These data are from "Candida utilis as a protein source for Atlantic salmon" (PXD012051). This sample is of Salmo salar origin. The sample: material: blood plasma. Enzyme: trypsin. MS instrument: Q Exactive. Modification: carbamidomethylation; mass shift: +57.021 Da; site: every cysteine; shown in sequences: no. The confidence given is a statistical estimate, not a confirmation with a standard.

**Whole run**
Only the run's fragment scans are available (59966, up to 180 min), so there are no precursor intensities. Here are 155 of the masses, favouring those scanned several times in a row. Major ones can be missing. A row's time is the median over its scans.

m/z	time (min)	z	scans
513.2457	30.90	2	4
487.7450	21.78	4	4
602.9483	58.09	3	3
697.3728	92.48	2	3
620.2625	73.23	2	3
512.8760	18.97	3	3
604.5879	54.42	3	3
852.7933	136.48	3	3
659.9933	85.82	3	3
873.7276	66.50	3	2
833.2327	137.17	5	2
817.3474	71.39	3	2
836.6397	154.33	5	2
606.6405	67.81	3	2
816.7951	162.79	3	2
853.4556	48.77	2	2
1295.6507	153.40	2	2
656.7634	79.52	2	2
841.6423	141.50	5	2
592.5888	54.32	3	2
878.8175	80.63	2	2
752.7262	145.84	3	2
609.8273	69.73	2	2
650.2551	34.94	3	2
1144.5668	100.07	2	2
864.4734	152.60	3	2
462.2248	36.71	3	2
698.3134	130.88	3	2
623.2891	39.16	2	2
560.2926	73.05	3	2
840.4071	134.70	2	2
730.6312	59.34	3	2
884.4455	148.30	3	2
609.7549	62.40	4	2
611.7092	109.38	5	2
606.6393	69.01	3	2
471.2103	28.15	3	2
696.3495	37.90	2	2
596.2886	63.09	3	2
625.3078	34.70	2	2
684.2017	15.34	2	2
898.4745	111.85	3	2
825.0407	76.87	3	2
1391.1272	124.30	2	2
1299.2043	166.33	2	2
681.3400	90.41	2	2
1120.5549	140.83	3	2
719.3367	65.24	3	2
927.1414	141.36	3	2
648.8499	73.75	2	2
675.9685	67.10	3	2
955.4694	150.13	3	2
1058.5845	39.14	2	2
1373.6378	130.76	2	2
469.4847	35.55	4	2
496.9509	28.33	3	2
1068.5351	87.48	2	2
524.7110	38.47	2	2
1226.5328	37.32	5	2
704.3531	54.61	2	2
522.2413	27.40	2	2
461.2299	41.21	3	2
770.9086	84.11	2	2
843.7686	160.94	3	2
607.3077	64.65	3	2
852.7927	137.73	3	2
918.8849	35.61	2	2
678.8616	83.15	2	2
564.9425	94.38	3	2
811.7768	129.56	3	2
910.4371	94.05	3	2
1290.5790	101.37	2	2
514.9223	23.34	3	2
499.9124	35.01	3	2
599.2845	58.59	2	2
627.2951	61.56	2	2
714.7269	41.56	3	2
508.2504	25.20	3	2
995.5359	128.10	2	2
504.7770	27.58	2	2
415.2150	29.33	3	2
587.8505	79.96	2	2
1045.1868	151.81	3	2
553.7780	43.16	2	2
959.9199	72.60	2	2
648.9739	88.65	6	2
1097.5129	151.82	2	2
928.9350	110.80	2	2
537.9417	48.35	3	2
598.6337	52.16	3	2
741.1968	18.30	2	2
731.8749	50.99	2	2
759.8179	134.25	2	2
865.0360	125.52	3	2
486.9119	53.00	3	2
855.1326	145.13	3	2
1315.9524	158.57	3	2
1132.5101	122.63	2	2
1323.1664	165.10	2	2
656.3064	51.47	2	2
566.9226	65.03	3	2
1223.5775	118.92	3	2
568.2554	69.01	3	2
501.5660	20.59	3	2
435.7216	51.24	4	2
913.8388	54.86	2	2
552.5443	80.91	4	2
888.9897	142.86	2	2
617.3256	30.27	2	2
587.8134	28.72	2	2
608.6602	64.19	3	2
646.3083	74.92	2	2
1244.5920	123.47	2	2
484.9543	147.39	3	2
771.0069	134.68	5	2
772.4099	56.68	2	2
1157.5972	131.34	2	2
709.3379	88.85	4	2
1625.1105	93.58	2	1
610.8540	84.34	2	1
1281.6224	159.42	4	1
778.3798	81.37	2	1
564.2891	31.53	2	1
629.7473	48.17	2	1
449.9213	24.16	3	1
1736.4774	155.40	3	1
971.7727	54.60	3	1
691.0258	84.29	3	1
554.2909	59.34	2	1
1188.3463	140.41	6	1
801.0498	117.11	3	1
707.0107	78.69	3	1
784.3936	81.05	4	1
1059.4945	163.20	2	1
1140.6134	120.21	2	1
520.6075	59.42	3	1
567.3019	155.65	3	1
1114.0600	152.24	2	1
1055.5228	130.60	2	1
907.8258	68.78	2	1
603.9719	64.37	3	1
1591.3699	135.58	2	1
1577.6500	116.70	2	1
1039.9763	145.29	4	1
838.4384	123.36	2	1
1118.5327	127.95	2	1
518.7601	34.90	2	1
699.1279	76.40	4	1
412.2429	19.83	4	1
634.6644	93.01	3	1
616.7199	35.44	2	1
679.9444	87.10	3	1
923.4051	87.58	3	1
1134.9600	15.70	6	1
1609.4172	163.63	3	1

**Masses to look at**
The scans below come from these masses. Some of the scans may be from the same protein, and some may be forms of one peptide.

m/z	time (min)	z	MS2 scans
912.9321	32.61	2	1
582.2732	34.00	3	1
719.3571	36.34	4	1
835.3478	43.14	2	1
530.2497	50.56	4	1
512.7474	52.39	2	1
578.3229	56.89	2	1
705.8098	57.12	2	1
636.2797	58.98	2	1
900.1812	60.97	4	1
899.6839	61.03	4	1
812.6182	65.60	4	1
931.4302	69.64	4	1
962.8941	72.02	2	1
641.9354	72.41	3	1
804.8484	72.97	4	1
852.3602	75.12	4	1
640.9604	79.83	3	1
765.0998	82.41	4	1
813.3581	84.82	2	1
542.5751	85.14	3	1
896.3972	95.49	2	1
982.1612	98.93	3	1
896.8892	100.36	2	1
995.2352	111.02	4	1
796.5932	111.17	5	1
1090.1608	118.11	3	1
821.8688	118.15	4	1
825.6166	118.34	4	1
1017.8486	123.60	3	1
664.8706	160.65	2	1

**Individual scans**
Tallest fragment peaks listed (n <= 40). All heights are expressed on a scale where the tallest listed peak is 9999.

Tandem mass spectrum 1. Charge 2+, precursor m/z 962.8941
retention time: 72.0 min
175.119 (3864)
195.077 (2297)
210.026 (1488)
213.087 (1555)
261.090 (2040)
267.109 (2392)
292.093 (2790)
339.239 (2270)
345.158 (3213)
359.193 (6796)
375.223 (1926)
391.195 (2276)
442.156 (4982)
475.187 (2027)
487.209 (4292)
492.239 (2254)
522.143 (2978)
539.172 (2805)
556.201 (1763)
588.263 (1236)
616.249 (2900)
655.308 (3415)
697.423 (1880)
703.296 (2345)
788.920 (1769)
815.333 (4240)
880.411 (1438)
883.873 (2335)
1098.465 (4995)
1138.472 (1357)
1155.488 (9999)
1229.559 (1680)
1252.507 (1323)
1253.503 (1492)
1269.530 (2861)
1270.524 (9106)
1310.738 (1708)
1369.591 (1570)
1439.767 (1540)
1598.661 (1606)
Annotated peaks:
y1: 175.119
b2-NH3: 195.077
internal PD: 213.087
y3: 391.195
internal PDND: 442.156
y4: 492.239
b5-NH3: 539.172
b5: 556.201
y5: 655.308
y6: 815.333
y8: 1098.465
y9-NH3: 1138.472
y9: 1155.488
y10-H2O: 1252.507
y10-NH3: 1253.503
y10: 1270.524
y11: 1369.591
y13: 1598.661
Interpretation: NPDNDVN[Deamidated]GPWCYTTDR
Confidence in the match: confident
From: Plasminogen (LOC106571394, A0A1S3MAB2)

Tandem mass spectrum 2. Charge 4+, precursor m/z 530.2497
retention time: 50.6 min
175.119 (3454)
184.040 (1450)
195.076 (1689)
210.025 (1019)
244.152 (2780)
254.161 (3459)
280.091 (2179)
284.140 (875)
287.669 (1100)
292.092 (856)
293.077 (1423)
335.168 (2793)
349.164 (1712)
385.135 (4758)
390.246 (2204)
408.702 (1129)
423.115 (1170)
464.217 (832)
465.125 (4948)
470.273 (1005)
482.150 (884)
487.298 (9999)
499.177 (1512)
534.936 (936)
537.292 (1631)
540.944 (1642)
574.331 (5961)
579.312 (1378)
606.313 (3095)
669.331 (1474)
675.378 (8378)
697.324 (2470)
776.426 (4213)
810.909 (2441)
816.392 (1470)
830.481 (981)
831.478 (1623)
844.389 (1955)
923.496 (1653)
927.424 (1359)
Annotated peaks:
y1: 175.119
b2-NH3: 195.076
y4 2+: 244.152
internal PR: 254.161
internal PW: 284.140
y5 2+: 287.669
internal PDGD: 385.135
y3: 390.246
y4-NH3: 470.273
b5-NH3: 482.150
y4: 487.298
b5: 499.177
internal PRPW: 537.292
y5: 574.331
y6: 675.378
internal PRPWC: 697.324
y7: 776.426
internal PRPWCF: 844.389
y8: 923.496
Interpretation: NPDGDPRPWCFTTSPSKR
Confidence in the match: fairly confident
From: Plasminogen (LOC106571394, A0A1S3MAB2)

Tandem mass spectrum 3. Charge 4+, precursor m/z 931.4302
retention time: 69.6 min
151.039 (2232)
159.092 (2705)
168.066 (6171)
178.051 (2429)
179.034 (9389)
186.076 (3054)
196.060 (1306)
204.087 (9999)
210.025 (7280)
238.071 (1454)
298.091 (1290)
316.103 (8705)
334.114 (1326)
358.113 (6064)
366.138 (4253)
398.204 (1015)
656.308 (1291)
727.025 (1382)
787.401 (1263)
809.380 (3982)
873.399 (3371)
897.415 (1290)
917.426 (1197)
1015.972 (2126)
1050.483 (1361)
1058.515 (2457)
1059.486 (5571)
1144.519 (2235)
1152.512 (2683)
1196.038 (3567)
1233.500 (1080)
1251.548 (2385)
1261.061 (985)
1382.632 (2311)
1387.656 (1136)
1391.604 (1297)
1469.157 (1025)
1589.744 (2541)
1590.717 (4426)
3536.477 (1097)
Annotated peaks:
imm W: 159.092
b7-H2O: 656.308
b8: 787.401
y7: 809.380
y18 2+: 1015.972
y19-H2O 2+: 1050.483
y19 2+: 1059.486
y10: 1144.519
y20 2+: 1152.512
y21 2+: 1196.038
y22-NH3 2+: 1251.548
y12: 1382.632
Interpretation: GPTSMTVLGVTCQSWSAQSPHQHTSFTPESHPDK
Confidence in the match: tentative
From: Plasminogen (LOC106571394, A0A1S3MAB2), if the peptide is right

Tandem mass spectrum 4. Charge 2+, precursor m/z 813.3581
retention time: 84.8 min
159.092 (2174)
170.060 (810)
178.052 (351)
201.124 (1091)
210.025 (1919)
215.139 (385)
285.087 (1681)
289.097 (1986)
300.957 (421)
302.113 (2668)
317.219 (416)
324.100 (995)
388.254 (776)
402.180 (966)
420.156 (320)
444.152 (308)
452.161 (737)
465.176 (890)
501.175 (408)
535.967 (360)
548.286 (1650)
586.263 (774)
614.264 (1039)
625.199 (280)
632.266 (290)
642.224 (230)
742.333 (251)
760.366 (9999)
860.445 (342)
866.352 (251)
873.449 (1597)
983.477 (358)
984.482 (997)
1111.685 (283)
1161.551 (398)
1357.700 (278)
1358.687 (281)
Annotated peaks:
imm W: 159.092
internal CQ: 289.097
b2: 302.113
y3: 317.219
internal YC: 324.100
y4: 388.254
internal CQI: 402.180
internal PDCA: 444.152
internal YCQ: 452.161
b3: 465.176
internal PDCAG: 501.175
y5: 548.286
internal PDCAGL: 614.264
b4: 625.199
y7: 760.366
b6: 866.352
y8: 873.449
y9-NH3: 984.482
y10: 1161.551
Interpretation: WDYCQIPDCAGLK
Confidence in the match: confident
From: Plasminogen (LOC106571394, A0A1S3MAB2)

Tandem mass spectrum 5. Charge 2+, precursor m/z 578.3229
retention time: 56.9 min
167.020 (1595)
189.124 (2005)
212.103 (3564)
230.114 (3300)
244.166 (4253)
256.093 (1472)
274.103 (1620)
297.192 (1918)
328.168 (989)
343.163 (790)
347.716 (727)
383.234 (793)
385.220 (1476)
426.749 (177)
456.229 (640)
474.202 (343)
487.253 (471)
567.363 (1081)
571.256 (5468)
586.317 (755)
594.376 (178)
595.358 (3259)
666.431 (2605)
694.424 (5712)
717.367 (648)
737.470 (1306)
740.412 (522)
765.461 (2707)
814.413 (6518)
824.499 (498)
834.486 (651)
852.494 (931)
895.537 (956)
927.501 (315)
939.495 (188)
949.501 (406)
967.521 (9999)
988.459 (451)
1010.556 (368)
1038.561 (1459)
Annotated peaks:
y2: 189.124
internal ASD-H2O: 256.093
internal ASD: 274.103
b6 2+: 347.716
b7 2+: 383.234
b3: 385.220
b8 2+: 426.749
a5: 567.363
b5: 595.358
a6: 666.431
b6: 694.424
a7: 737.470
b7: 765.461
a8: 824.499
b8-H2O: 834.486
b8: 852.494
b9-H2O: 949.501
b9: 967.521
a10: 1010.556
b10: 1038.561
Interpretation: LDRPIVASDAV
Confidence in the match: confident
From: trypsin (LOC101448046, M4V2E4)

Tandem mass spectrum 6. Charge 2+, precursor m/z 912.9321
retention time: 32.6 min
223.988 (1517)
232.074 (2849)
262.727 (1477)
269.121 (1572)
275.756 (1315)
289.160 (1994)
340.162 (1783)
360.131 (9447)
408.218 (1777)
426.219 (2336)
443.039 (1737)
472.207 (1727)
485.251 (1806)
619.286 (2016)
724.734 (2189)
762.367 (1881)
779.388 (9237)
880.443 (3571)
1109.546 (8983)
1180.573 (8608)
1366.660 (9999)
Annotated peaks:
b2: 232.074
y2: 289.160
b3: 360.131
y3: 426.219
internal QVWA: 485.251
y6-NH3: 762.367
y6: 779.388
y7: 880.443
y9: 1109.546
y10: 1180.573
y11: 1366.660
Interpretation: ACQVWATQTPQQHNR
Confidence in the match: confident
From: Plasminogen (LOC106571394, A0A1S3MAB2)

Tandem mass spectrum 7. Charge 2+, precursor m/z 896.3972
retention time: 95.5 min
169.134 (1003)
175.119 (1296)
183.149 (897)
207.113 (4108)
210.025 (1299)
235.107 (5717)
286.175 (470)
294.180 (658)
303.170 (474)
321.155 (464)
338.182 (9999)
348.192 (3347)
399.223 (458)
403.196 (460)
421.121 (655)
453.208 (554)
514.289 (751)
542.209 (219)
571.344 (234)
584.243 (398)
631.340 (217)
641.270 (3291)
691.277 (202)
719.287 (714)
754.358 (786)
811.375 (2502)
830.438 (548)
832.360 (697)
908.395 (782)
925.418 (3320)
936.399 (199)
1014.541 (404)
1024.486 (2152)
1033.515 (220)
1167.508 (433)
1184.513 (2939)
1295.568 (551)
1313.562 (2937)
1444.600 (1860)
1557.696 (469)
Annotated peaks:
y1: 175.119
a2: 207.113
b2: 235.107
y2-NH3: 321.155
y2: 338.182
b3: 348.192
internal MEC: 421.121
y3: 453.208
y4: 584.243
y5: 641.270
y6: 754.358
y7: 811.375
y8-NH3: 908.395
y8: 925.418
y9: 1024.486
y10: 1184.513
y11: 1313.562
y12: 1444.600
y13: 1557.696
Interpretation: AYLMECVNGIGMDYR
Confidence in the match: confident
From: Plasminogen (LOC106571394, A0A1S3MAB2)

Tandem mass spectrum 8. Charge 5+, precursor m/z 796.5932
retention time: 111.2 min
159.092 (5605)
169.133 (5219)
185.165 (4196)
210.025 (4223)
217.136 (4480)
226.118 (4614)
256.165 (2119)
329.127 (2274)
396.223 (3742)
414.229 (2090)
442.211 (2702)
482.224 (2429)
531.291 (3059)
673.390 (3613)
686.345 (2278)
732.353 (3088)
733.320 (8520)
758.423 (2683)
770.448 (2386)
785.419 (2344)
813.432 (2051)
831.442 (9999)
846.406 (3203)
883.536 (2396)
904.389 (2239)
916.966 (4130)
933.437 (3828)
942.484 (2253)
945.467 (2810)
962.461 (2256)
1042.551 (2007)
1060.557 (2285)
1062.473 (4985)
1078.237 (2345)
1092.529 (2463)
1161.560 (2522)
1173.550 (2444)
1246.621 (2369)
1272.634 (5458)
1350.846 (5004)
Annotated peaks:
imm W: 159.092
a2: 185.165
internal PAC: 329.127
internal LPAC: 442.211
internal PPGTE: 482.224
y7: 673.390
internal PEKDYV: 732.353
y9-H2O: 813.432
y9: 831.442
y10-NH3: 942.484
y11-H2O: 1042.551
y11: 1060.557
y20-H2O 2+: 1062.473
y13: 1246.621
Interpretation: VLPACLPEKDYVVPPGTECYVTGWGETQGTGGEGLLK isolated at M+1
Confidence in the match: tentative
From: Plasminogen (LOC106571394, A0A1S3MAB2), if the peptide is right

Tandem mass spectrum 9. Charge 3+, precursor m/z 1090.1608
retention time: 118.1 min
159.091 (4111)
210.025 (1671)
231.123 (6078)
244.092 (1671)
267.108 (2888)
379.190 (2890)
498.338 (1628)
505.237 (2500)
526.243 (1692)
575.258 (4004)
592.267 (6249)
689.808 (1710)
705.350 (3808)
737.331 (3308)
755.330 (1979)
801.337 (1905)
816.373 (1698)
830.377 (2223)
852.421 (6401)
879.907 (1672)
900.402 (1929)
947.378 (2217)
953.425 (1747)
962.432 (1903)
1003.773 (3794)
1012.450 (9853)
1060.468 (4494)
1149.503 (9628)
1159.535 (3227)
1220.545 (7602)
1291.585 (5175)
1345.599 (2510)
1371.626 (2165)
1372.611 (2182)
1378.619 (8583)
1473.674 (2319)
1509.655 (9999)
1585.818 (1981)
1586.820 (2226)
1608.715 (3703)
Annotated peaks:
imm W: 159.091
internal DQ: 244.092
internal HE: 267.108
b3-H2O: 379.190
y5: 505.237
b4: 526.243
y10 2+: 575.258
y6: 592.267
y13 2+: 689.808
y7: 705.350
b13 2+: 737.331
y14 2+: 755.330
b14 2+: 830.377
y8: 852.421
b15 2+: 879.907
b8: 947.378
y17-NH3 2+: 953.425
y9: 1012.450
b9: 1060.468
y10: 1149.503
b10: 1159.535
y11: 1220.545
y12: 1291.585
b12: 1345.599
y13: 1378.619
y14: 1509.655
y15: 1608.715
Interpretation: MKHECGGFLVADQWVMSAAHCFLSGSEGR isolated at M+1
Confidence in the match: confident
From: trypsin (LOC101448046, M4V2E4)

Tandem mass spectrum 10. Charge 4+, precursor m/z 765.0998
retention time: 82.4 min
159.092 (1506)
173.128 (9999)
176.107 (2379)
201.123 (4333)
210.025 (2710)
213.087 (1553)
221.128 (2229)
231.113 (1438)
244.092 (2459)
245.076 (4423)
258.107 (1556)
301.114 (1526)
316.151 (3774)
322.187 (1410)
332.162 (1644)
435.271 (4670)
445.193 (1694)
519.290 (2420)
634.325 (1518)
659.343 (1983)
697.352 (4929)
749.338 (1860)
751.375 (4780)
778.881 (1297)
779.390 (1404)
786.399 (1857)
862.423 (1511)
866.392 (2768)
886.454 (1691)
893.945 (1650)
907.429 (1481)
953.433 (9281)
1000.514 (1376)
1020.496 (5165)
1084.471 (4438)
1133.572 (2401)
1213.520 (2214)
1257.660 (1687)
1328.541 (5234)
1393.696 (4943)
Annotated peaks:
imm W: 159.092
b2: 244.092
b3: 301.114
y6: 659.343
y15 2+: 786.399
y17 2+: 893.945
y9: 1000.514
y12: 1257.660
Interpretation: DQGADPDTDQEVNTAGWGSLNNLGSRPDK
Confidence in the match: fairly confident
From: trypsin (LOC101448046, M4V2E4)

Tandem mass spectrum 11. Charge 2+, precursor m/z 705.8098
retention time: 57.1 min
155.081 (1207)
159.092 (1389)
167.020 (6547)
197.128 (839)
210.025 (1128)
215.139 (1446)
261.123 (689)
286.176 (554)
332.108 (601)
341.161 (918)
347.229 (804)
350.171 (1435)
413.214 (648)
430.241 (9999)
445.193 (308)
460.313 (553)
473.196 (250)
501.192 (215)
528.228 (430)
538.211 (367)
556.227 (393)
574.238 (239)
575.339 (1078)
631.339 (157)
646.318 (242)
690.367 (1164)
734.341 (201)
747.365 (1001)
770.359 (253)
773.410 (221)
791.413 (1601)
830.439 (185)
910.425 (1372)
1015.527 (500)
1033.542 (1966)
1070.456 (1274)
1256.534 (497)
Annotated peaks:
b2: 155.081
imm W: 159.092
b3: 341.161
y4-NH3: 413.214
y4: 430.241
a4: 473.196
b4: 501.192
y6: 646.318
y7: 747.365
y8: 910.425
y9: 1070.456
y10: 1256.534
Interpretation: GPWCYTTDPGTR
Confidence in the match: confident
From: Plasminogen (LOC106571394, A0A1S3MAB2)

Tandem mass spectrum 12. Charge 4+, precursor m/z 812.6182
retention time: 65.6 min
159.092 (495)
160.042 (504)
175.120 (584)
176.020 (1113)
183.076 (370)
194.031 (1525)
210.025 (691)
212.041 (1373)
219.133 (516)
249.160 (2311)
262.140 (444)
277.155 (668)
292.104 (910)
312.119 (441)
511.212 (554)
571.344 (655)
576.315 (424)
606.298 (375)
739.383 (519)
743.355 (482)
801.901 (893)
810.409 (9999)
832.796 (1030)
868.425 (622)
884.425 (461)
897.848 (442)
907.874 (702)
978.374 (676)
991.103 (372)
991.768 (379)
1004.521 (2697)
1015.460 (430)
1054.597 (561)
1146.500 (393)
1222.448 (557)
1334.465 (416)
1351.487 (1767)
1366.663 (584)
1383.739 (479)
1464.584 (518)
Annotated peaks:
imm W: 159.092
y1: 175.120
a2: 249.160
b2: 277.155
y13-NH3 2+: 801.901
y13 2+: 810.409
y11: 1366.663
Interpretation: YLEENYCRNPDGDPRPWCFTTSPSKR isolated at M+2
Confidence in the match: doubtful
Runners-up: YLEEDYCRNPDGDPRPWCFTTSPSKR isolated at M+1 (doubtful); YLEEN[Deamidated]YCRNPDGDPRPWCFTTSPSKR isolated at M+1 (doubtful); YLEENYCRN[Deamidated]PDGDPRPWCFTTSPSKR isolated at M+1 (doubtful)
From: Plasminogen (LOC106571394, A0A1S3MAB2), if the peptide is right

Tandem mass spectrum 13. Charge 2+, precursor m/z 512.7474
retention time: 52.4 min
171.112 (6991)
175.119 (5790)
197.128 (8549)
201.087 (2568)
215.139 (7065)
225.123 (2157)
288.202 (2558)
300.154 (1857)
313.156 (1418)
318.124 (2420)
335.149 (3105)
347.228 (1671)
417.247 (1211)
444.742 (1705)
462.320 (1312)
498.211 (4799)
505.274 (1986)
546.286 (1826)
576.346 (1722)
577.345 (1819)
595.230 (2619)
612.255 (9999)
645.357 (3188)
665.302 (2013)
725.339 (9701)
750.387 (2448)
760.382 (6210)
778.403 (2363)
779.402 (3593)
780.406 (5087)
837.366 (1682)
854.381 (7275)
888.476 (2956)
Annotated peaks:
b2: 171.112
y1: 175.119
b3: 300.154
y2-NH3: 318.124
y2: 335.149
y3: 498.211
y4-NH3: 595.230
y4: 612.255
y5: 725.339
y6: 854.381
Interpretation: GLELNYCR
Confidence in the match: confident
From: Plasminogen (LOC106571394, A0A1S3MAB2)

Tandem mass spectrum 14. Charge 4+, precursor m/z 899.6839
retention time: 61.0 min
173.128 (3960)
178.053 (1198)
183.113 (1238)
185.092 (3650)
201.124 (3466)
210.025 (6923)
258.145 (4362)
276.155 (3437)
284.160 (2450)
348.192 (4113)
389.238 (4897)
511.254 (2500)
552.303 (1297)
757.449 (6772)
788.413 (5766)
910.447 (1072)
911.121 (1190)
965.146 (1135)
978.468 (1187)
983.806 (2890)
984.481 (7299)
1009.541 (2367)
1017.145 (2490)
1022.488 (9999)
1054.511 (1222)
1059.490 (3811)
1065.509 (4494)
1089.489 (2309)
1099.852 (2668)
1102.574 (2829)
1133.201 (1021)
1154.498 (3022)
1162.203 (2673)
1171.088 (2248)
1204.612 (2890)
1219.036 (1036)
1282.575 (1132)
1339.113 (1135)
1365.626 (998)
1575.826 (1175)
Annotated peaks:
a2: 173.128
b2-H2O: 183.113
internal PS: 185.092
b2: 201.124
y2-H2O: 258.145
y2: 276.155
b3-H2O: 284.160
y3: 389.238
y7: 757.449
y14 2+: 788.413
y24 3+: 965.146
y18 2+: 1009.541
b18 2+: 1059.490
y19 2+: 1102.574
y20 2+: 1171.088
y14: 1575.826
Interpretation: ISTTENGYTCQHWN[Deamidated]AQKPHNHGYIPSALLEK
Confidence in the match: tentative
Runners-up: ISTTENGYTCQHWNAQ[Deamidated]KPHNHGYIPSALLEK (doubtful); ISTTEN[Deamidated]GYTCQHWNAQKPHNHGYIPSALLEK (doubtful); ISTTENGYTCQHWNAQKPHNHGYIPSALLEK isolated at M+1 (doubtful)
From: Plasminogen (LOC106571394, A0A1S3MAB2)

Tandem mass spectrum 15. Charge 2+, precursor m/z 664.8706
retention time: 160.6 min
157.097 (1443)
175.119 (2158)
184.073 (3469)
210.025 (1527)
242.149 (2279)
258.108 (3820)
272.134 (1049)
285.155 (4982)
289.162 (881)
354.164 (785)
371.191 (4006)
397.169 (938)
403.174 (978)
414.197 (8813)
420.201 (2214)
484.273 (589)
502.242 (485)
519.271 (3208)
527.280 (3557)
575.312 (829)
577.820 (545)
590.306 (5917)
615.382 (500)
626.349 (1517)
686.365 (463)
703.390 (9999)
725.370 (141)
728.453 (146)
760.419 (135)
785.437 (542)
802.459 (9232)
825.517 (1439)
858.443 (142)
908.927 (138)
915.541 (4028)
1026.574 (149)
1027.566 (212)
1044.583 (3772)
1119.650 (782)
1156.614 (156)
Annotated peaks:
b1: 157.097
y1: 175.119
internal QE: 258.108
y2-NH3: 272.134
b2: 285.155
y2: 289.162
internal QEL: 371.191
b3-NH3: 397.169
y3-NH3: 403.174
b3: 414.197
y3: 420.201
y4-NH3: 502.242
y4: 519.271
b4: 527.280
y10-H2O 2+: 577.820
y5: 590.306
b5: 626.349
y6-NH3: 686.365
y6: 703.390
y7-NH3: 785.437
y7: 802.459
y8: 915.541
y9-H2O: 1026.574
y9-NH3: 1027.566
y9: 1044.583
Interpretation: [Carbamyl]-LQELVIAVMNR
Confidence in the match: fairly confident
From: trypsin (LOC101448046, M4V2E4)

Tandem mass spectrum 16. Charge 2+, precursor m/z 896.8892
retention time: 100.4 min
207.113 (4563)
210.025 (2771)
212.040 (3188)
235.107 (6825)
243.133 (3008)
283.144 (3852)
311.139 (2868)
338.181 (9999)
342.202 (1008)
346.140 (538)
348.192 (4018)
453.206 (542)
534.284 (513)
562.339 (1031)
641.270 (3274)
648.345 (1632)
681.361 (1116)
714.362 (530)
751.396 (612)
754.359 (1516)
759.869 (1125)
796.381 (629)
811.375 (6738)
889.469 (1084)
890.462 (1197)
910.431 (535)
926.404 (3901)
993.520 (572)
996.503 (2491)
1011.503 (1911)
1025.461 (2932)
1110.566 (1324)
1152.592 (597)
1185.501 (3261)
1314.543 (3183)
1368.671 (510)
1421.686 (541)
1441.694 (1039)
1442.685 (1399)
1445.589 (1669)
Compared with scan 7, the neutral mass is about 0.98 Da heavier. The peaks in common include that scan's b2, b3, y2, y3, y5, y6 and y7. Shifted by that mass: that scan's y8 to 926.404, y9 to 1025.461, y10 to 1185.501, y11 to 1314.543, y12 to 1445.589.
Annotated peaks:
a2: 207.113
b2: 235.107
y2: 338.181
b3: 348.192
y3: 453.206
y5: 641.270
y6: 754.359
y7: 811.375
y8: 926.404
y9: 1025.461
y10: 1185.501
y11: 1314.543
y12: 1445.589
Interpretation: AYLMECVN[Deamidated]GIGMDYR
Confidence in the match: confident
From: Plasminogen (LOC106571394, A0A1S3MAB2)

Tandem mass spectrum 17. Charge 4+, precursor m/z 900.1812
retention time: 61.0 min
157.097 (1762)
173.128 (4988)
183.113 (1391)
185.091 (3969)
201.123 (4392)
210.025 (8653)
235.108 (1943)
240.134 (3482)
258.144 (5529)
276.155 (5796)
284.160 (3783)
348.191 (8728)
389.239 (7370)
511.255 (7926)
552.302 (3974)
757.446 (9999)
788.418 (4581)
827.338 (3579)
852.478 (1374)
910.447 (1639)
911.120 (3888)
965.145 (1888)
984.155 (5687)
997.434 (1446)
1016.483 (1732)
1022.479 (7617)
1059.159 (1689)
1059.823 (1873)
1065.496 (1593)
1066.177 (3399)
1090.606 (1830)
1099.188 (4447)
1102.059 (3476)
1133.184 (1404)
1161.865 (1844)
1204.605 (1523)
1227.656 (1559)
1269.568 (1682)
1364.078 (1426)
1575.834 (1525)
Annotated peaks:
internal PS-CO: 157.097
a2: 173.128
b2-H2O: 183.113
internal PS: 185.091
b2: 201.123
y2-H2O: 258.144
y2: 276.155
b3-H2O: 284.160
y3: 389.239
y7: 757.446
y14 2+: 788.418
y15 2+: 852.478
y23 3+: 910.447
y10: 1090.606
y19 2+: 1102.059
y11: 1227.656
y14: 1575.834
Interpretation: ISTTEN[Deamidated]GYTCQHWNAQKPHNHGYIPSALLEK isolated at M+2
Confidence in the match: leaning
From: Plasminogen (LOC106571394, A0A1S3MAB2), if the peptide is right

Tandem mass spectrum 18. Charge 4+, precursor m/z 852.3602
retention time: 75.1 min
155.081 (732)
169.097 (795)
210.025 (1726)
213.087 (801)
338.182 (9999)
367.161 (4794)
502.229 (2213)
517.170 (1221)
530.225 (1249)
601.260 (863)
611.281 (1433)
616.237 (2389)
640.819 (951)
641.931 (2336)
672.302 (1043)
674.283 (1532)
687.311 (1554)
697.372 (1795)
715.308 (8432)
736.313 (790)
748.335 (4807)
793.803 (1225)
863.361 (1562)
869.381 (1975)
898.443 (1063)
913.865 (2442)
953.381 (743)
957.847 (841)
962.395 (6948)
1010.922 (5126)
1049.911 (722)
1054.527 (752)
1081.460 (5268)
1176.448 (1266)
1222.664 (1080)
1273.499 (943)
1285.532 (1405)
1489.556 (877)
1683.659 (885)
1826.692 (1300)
Annotated peaks:
internal PG: 155.081
internal AP: 169.097
internal PD: 213.087
y2: 338.182
internal PGPD: 367.161
internal PSCGD: 517.170
internal PGPDY: 530.225
internal PGPDYA: 601.260
y5: 611.281
b6: 616.237
y16 3+: 641.931
y17 3+: 674.283
a7: 687.311
b7: 715.308
y6: 748.335
y7: 863.361
b9: 869.381
y15 2+: 913.865
y16-H2O 2+: 953.381
y16 2+: 962.395
y17 2+: 1010.922
b11: 1081.460
y10: 1285.532
Interpretation: VPSCGDVPGPDYAAPPPAEEDCYVDHGTDYR
Confidence in the match: fairly confident
From: Plasminogen (LOC106571394, A0A1S3MAB2)

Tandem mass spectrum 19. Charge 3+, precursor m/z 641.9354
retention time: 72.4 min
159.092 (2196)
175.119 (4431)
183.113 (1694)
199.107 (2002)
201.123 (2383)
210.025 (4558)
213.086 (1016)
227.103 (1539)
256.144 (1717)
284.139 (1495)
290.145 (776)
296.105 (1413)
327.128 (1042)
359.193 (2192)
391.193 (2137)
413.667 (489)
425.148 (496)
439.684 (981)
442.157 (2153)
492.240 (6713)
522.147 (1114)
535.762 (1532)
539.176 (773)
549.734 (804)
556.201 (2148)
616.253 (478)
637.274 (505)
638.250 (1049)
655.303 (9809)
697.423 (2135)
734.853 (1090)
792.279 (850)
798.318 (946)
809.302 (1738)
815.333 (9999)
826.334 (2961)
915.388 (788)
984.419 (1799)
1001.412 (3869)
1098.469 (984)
Compared with scan 1, the neutral mass is about 0.99 Da lighter. Recurring here: that scan's b5, y1, y3, y4, y5, y6 and y8.
Annotated peaks:
imm W: 159.092
y1: 175.119
internal PD: 213.086
internal PW-CO: 256.144
internal PW: 284.139
y2: 290.145
b3: 327.128
y3: 391.193
internal CYT: 425.148
internal PDND: 442.157
y4: 492.240
b5-NH3: 539.176
y8 2+: 549.734
b5: 556.201
y5: 655.303
b8-NH3: 809.302
y6: 815.333
b8: 826.334
y7: 1001.412
y8: 1098.469
Interpretation: NPDNDVNGPWCYTTDR
Confidence in the match: confident
From: Plasminogen (LOC106571394, A0A1S3MAB2)

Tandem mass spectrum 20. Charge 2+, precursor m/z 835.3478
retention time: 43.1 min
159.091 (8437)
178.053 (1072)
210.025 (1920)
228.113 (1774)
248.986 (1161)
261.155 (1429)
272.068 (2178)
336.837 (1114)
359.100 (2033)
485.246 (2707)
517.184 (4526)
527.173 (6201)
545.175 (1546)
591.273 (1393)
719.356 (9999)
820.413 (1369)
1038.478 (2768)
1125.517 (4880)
Annotated peaks:
imm W: 159.091
y2: 261.155
b2: 272.068
b3: 359.100
y4: 485.246
a4: 517.184
b4-H2O: 527.173
b4: 545.175
y6: 719.356
y7: 820.413
y9: 1038.478
y10: 1125.517
Interpretation: CQ[Ammonia-loss]SWSSMTPHSHNK
Confidence in the match: leaning
From: Plasminogen (LOC106571394, A0A1S3MAB2), if the peptide is right

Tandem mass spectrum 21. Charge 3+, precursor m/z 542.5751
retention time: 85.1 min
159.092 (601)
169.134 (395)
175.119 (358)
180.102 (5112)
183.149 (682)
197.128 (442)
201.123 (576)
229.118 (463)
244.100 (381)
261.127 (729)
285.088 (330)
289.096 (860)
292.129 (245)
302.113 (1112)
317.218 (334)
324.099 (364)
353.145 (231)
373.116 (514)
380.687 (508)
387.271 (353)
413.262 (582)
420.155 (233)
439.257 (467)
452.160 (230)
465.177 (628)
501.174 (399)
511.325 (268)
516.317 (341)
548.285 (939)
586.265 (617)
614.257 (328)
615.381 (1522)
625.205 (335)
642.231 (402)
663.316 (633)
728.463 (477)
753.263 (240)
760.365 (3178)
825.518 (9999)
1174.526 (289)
The same neutral mass as scan 4, at another charge and at about the same time. The peaks in common include that scan's b2, b3, b4, y3, y5 and y7.
Annotated peaks:
imm W: 159.092
internal CAG: 289.096
b2: 302.113
y3: 317.218
internal PDC: 373.116
y7 2+: 380.687
internal YCQ: 452.160
b3: 465.177
internal PDCAG: 501.174
y5: 548.285
internal PDCAGL: 614.257
b4: 625.205
y6: 663.316
b5: 753.263
y7: 760.365
Interpretation: WDYCQIPDCAGLK
Confidence in the match: confident
From: Plasminogen (LOC106571394, A0A1S3MAB2)

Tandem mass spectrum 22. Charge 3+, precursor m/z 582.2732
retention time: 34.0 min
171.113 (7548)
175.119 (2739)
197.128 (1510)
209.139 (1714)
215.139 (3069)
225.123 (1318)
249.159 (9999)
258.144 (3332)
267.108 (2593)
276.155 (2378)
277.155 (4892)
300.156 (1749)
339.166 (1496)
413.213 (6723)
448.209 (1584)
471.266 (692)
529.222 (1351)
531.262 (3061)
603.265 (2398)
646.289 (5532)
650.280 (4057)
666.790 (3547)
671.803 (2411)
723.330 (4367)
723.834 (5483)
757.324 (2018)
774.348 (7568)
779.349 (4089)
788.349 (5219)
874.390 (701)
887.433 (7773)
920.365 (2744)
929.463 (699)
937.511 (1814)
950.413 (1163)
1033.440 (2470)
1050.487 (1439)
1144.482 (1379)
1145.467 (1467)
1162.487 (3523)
Annotated peaks:
b2: 171.113
y2-H2O: 258.144
y2: 276.155
b3: 300.156
y3: 413.213
y10 2+: 666.790
y11 2+: 723.330
y11 2+ 13C: 723.834
Interpretation: GLELNYCRNPDHEK
Confidence in the match: fairly confident
From: Plasminogen (LOC106571394, A0A1S3MAB2)

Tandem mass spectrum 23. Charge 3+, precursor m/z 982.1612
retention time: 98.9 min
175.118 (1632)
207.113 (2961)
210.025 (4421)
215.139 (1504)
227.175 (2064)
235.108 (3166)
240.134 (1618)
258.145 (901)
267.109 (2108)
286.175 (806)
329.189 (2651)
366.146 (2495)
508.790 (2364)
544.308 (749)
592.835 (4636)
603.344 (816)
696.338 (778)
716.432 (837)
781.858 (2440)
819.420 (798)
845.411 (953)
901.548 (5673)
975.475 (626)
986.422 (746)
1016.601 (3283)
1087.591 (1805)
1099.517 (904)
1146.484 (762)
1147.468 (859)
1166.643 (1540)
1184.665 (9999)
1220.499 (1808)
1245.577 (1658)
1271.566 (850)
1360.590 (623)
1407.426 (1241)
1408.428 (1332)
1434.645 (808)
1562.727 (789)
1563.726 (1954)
Annotated peaks:
y1: 175.118
a2: 207.113
internal LT: 215.139
b2: 235.108
internal EK-H2O: 240.134
internal EK: 258.145
b3: 366.146
y9 2+: 508.790
y10 2+: 544.308
y11 2+: 592.835
y5: 603.344
y6: 716.432
y8: 901.548
precursor-H2O 3+: 975.475
y10: 1087.591
y11-H2O: 1166.643
y11: 1184.665
b10: 1271.566
Interpretation: SFMYIEKDQECLTIPAN[Deamidated]GKIESVLR isolated at M+2
Confidence in the match: fairly confident
From: Plasminogen (LOC106571394, A0A1S3MAB2)

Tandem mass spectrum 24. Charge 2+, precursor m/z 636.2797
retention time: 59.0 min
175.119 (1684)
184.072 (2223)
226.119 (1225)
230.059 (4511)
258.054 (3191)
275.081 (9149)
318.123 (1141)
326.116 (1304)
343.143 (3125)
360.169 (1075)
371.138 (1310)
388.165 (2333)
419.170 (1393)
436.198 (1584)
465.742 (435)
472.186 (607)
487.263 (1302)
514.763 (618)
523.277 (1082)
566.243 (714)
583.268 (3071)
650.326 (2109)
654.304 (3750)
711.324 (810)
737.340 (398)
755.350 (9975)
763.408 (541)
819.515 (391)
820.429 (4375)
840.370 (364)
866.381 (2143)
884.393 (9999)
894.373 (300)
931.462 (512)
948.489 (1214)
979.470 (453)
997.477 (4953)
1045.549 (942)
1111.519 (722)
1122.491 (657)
Annotated peaks:
y1: 175.119
b2-NH3: 258.054
b2: 275.081
y2-NH3: 318.123
a3: 360.169
b3-NH3: 371.138
b3: 388.165
y3-NH3: 419.170
y3: 436.198
y4-NH3: 566.243
y4: 583.268
y5: 654.304
y6-H2O: 737.340
y6: 755.350
y7-H2O: 866.381
y7: 884.393
y8-H2O: 979.470
y8: 997.477
y9: 1111.519
Interpretation: CNIETAFTCR
Confidence in the match: confident
From: Plasminogen (LOC106571394, A0A1S3MAB2)

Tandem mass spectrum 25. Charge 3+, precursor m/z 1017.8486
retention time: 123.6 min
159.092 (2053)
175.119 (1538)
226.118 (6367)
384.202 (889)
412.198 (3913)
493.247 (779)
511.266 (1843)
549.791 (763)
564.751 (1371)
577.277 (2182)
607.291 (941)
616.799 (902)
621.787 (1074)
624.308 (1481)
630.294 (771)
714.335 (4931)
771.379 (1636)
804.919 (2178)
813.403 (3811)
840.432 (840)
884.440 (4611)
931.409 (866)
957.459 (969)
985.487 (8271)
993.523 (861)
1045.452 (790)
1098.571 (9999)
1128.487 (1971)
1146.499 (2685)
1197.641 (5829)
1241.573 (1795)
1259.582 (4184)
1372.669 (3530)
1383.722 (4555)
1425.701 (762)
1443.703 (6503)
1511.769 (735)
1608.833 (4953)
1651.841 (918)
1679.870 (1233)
Annotated peaks:
imm W: 159.092
y1: 175.119
internal PQ: 226.118
internal PQW: 412.198
y8 2+: 493.247
internal PQWV: 511.266
y9 2+: 549.791
b11-H2O 2+: 564.751
y4: 577.277
b12-NH3 2+: 621.787
b6: 624.308
b12 2+: 630.294
y5: 714.335
b7: 771.379
y13 2+: 804.919
y6: 813.403
y14 2+: 840.432
y7: 884.440
b8: 931.409
y8: 985.487
b10: 1045.452
y9: 1098.571
b11-H2O: 1128.487
b11: 1146.499
y10: 1197.641
b12-H2O: 1241.573
b12: 1259.582
b13: 1372.669
y11: 1383.722
b14-H2O: 1425.701
b14: 1443.703
y12: 1511.769
y13: 1608.833
y14: 1679.870
Interpretation: TNTGIHFCGGTLIAPQWVLTAVHCLER
Confidence in the match: confident
From: Plasminogen (LOC106571394, A0A1S3MAB2)

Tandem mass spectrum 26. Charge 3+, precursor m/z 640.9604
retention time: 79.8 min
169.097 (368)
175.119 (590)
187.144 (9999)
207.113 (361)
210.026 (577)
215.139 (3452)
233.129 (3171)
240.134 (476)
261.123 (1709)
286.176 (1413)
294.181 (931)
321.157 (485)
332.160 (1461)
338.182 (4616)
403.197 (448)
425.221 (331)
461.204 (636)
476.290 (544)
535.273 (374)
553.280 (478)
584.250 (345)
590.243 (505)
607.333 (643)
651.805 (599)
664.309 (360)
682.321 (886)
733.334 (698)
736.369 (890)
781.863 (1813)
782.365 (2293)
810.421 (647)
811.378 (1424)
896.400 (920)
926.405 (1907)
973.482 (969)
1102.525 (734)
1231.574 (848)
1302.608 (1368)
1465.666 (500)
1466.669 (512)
Against scan 16, this peptide measures about 128.10 Da heavier. Shared peaks include that scan's y2, y7 and y8. Moved by the same mass: that scan's b3 to 476.290 (b4 here).
Annotated peaks:
y1: 175.119
y2-NH3: 321.157
y2: 338.182
b4: 476.290
y4: 584.250
b5: 607.333
b6: 736.369
y7: 811.378
b7: 896.400
y8: 926.405
Interpretation: KAYLMECVN[Deamidated]GIGMDYR
Confidence in the match: confident
From: Plasminogen (LOC106571394, A0A1S3MAB2)

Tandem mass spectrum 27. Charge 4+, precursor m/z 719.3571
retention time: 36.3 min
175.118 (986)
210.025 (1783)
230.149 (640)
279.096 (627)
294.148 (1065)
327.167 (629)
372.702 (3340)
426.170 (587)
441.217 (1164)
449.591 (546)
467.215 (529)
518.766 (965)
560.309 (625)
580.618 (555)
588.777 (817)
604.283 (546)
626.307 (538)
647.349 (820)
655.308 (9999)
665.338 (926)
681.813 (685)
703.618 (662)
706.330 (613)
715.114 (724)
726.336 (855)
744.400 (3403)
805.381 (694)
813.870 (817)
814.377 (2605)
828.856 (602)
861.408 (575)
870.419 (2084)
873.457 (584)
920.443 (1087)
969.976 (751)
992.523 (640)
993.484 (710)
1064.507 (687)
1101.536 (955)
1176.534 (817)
Annotated peaks:
y1: 175.118
y6 2+: 372.702
b9 2+: 518.766
y4: 560.309
y16 3+: 580.618
y5: 647.349
precursor-NH3 4+: 715.114
y13-NH3 2+: 726.336
y6: 744.400
y15 2+: 813.870
y16-H2O 2+: 861.408
y16 2+: 870.419
y7: 873.457
b8-NH3: 920.443
y10: 1101.536
Interpretation: SKRPSAYM[Oxidation]VVLGTHTEGGNEPSKQER
Confidence in the match: fairly confident
From: Plasminogen (LOC106571394, A0A1S3MAB2)

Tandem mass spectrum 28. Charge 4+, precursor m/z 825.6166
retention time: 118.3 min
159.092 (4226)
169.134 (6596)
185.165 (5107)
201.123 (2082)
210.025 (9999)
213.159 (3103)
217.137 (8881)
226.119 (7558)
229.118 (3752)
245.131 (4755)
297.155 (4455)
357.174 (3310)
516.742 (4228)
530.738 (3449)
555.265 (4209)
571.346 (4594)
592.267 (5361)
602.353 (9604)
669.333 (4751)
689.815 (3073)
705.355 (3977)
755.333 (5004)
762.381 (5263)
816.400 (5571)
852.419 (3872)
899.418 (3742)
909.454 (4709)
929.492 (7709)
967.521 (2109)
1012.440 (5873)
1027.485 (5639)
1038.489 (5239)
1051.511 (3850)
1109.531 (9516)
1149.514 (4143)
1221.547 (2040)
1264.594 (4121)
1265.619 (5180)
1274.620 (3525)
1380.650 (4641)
Annotated peaks:
imm W: 159.092
y6: 592.267
y13 2+: 689.815
y7: 705.355
y8: 852.419
y9: 1012.440
y10: 1149.514
Interpretation: M[Oxidation]KHECGGFLVADQWVM[Oxidation]SAAHCFLSGSEGR
Confidence in the match: tentative
From: trypsin (LOC101448046, M4V2E4), if the peptide is right

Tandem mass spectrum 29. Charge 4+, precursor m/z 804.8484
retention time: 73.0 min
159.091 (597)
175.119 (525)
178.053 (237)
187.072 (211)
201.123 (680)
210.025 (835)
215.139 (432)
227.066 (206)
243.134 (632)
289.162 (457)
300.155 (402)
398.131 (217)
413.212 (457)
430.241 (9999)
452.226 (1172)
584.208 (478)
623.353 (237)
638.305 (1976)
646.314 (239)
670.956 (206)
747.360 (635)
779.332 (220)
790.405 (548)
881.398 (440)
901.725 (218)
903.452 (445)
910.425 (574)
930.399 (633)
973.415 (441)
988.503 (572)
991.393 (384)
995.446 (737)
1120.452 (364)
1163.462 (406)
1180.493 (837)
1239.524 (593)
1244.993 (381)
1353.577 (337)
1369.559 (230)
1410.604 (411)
Compared with scan 11, this peptide measures about 1805.76 Da heavier. The peaks in common include scan 11's y4, y6, y7 and y8.
Annotated peaks:
imm W: 159.091
y1: 175.119
b2: 187.072
internal LE-CO: 215.139
internal LE: 243.134
b3: 300.155
y4-NH3: 413.212
y4: 430.241
y6: 646.314
y7: 747.360
y8: 910.425
y11: 1353.577
y12: 1410.604
Interpretation: ADLESNFCRNPDGDSKGPWCYTTDPGTR
Confidence in the match: fairly confident
From: Plasminogen (LOC106571394, A0A1S3MAB2)

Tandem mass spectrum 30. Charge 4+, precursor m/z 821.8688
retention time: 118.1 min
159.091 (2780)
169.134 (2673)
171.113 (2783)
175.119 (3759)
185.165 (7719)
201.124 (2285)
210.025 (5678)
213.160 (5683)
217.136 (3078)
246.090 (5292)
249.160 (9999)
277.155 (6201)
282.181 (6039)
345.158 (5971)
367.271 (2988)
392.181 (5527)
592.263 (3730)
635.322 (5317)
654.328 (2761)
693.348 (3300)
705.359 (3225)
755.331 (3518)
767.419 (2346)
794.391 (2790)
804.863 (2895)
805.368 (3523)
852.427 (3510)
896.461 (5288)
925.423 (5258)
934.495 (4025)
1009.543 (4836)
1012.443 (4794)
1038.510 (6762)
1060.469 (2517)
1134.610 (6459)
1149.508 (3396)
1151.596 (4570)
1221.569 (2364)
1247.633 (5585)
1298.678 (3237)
Annotated peaks:
imm W: 159.091
y1: 175.119
y6: 592.263
y7: 705.359
y14 2+: 755.331
y15 2+: 804.863
y15 2+ 13C: 805.368
y8: 852.427
y9: 1012.443
b9: 1060.469
y10: 1149.508
Interpretation: MKHECGGFLVADQW[Oxidation]VMSAAHCFLSGSEGR isolated at M+1
Confidence in the match: tentative
Runners-up: M[Oxidation]KHECGGFLVADQWVMSAAHCFLSGSEGR isolated at M+1 (doubtful)
Positional isomers that this scan does not fully resolve.
From: trypsin (LOC101448046, M4V2E4)

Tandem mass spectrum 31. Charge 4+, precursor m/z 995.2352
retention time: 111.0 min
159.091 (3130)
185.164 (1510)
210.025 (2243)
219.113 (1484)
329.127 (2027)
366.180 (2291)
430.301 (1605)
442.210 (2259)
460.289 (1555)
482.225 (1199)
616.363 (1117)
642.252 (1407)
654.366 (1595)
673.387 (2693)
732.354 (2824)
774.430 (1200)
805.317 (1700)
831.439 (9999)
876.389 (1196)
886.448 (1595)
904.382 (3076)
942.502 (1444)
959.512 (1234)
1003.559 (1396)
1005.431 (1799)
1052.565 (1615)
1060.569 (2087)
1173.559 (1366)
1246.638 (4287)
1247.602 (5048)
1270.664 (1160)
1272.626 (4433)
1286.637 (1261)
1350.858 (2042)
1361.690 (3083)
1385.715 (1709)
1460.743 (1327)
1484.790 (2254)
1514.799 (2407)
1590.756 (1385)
Annotated peaks:
imm W: 159.091
a2: 185.164
internal PAC: 329.127
y4: 430.301
internal LPAC: 442.210
internal PPGTE: 482.225
y6: 616.363
internal PPGTEC: 642.252
b6: 654.366
y7: 673.387
internal PEKDYV: 732.354
y8: 774.430
b15-NH3 2+: 831.439
y10-NH3: 942.502
y10: 959.512
y11: 1060.569
y13: 1246.638
y24 2+: 1247.602
b11: 1286.637
b12: 1385.715
b13: 1484.790
y16: 1590.756
Interpretation: VLPACLPEKDYVVPPGTECYVTGWGETQGTGGEGLLK
Confidence in the match: fairly confident
From: Plasminogen (LOC106571394, A0A1S3MAB2)

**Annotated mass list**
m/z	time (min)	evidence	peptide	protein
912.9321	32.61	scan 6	ACQVWATQTPQQHNR	Plasminogen (A0A1S3MAB2)
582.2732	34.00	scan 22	GLELNYCRNPDHEK	Plasminogen (A0A1S3MAB2)
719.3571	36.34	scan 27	SKRPSAYM[Oxidation]VVLGTHTEGGNEPSKQER	Plasminogen (A0A1S3MAB2)
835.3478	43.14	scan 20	CQ[Ammonia-loss]SWSSMTPHSHNK (uncertain)	Plasminogen (A0A1S3MAB2), if the peptide is right
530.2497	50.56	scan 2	NPDGDPRPWCFTTSPSKR	Plasminogen (A0A1S3MAB2)
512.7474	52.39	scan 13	GLELNYCR	Plasminogen (A0A1S3MAB2)
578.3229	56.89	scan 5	LDRPIVASDAV	trypsin (M4V2E4)
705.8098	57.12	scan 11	GPWCYTTDPGTR	Plasminogen (A0A1S3MAB2)
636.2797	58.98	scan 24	CNIETAFTCR	Plasminogen (A0A1S3MAB2)
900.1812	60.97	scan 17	ISTTEN[Deamidated]GYTCQHWNAQKPHNHGYIPSALLEK isolated at M+2 (uncertain)	Plasminogen (A0A1S3MAB2), if the peptide is right
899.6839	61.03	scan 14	ISTTENGYTCQHWN[Deamidated]AQKPHNHGYIPSALLEK (modification uncertain)	Plasminogen (A0A1S3MAB2)
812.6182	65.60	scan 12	YLEENYCRNPDGDPRPWCFTTSPSKR isolated at M+2 (only a guess)	Plasminogen (A0A1S3MAB2), if the peptide is right
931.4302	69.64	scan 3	GPTSMTVLGVTCQSWSAQSPHQHTSFTPESHPDK (uncertain)	Plasminogen (A0A1S3MAB2), if the peptide is right
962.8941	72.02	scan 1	NPDNDVN[Deamidated]GPWCYTTDR	Plasminogen (A0A1S3MAB2)
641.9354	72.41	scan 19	NPDNDVNGPWCYTTDR	Plasminogen (A0A1S3MAB2)
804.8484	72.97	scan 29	ADLESNFCRNPDGDSKGPWCYTTDPGTR	Plasminogen (A0A1S3MAB2)
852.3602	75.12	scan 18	VPSCGDVPGPDYAAPPPAEEDCYVDHGTDYR	Plasminogen (A0A1S3MAB2)
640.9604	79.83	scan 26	KAYLMECVN[Deamidated]GIGMDYR	Plasminogen (A0A1S3MAB2)
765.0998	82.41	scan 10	DQGADPDTDQEVNTAGWGSLNNLGSRPDK	trypsin (M4V2E4)
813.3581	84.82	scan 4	WDYCQIPDCAGLK	Plasminogen (A0A1S3MAB2)
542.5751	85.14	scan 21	WDYCQIPDCAGLK	Plasminogen (A0A1S3MAB2)
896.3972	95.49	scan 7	AYLMECVNGIGMDYR	Plasminogen (A0A1S3MAB2)
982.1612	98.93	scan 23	SFMYIEKDQECLTIPAN[Deamidated]GKIESVLR isolated at M+2	Plasminogen (A0A1S3MAB2)
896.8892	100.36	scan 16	AYLMECVN[Deamidated]GIGMDYR	Plasminogen (A0A1S3MAB2)
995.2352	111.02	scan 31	VLPACLPEKDYVVPPGTECYVTGWGETQGTGGEGLLK	Plasminogen (A0A1S3MAB2)
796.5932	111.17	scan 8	VLPACLPEKDYVVPPGTECYVTGWGETQGTGGEGLLK isolated at M+1 (uncertain)	Plasminogen (A0A1S3MAB2), if the peptide is right
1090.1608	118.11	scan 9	MKHECGGFLVADQWVMSAAHCFLSGSEGR isolated at M+1	trypsin (M4V2E4)
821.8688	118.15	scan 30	MKHECGGFLVADQW[Oxidation]VMSAAHCFLSGSEGR isolated at M+1 (site uncertain)	trypsin (M4V2E4)
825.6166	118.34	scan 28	M[Oxidation]KHECGGFLVADQWVM[Oxidation]SAAHCFLSGSEGR (uncertain)	trypsin (M4V2E4), if the peptide is right
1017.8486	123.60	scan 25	TNTGIHFCGGTLIAPQWVLTAVHCLER	Plasminogen (A0A1S3MAB2)
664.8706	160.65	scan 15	[Carbamyl]-LQELVIAVMNR	trypsin (M4V2E4)

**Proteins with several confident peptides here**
- Scans 1, 2, 4, 6, 7, 11, 13, 14, 16, 18, 19, 21, 22, 23, 24, 25, 26, 27, 29 and 31: 17 peptides of Plasminogen (LOC106571394, A0A1S3MAB2). These scans cover residues 53-87, 97-112, 145-172, 197-227, 236-253, 295-309, 318-331, 349-379, 530-545, 549-561, 595-647 and 676-712 of its 806 residues. Scans 3, 8, 12, 17 and 20 may belong here too.
- Scans 5, 9, 10, 15 and 30: 4 peptides of trypsin (LOC101448046, M4V2E4). These scans cover residues 12-40, 84-94 and 102-141 of its 219 residues. Scan 28 may belong here too.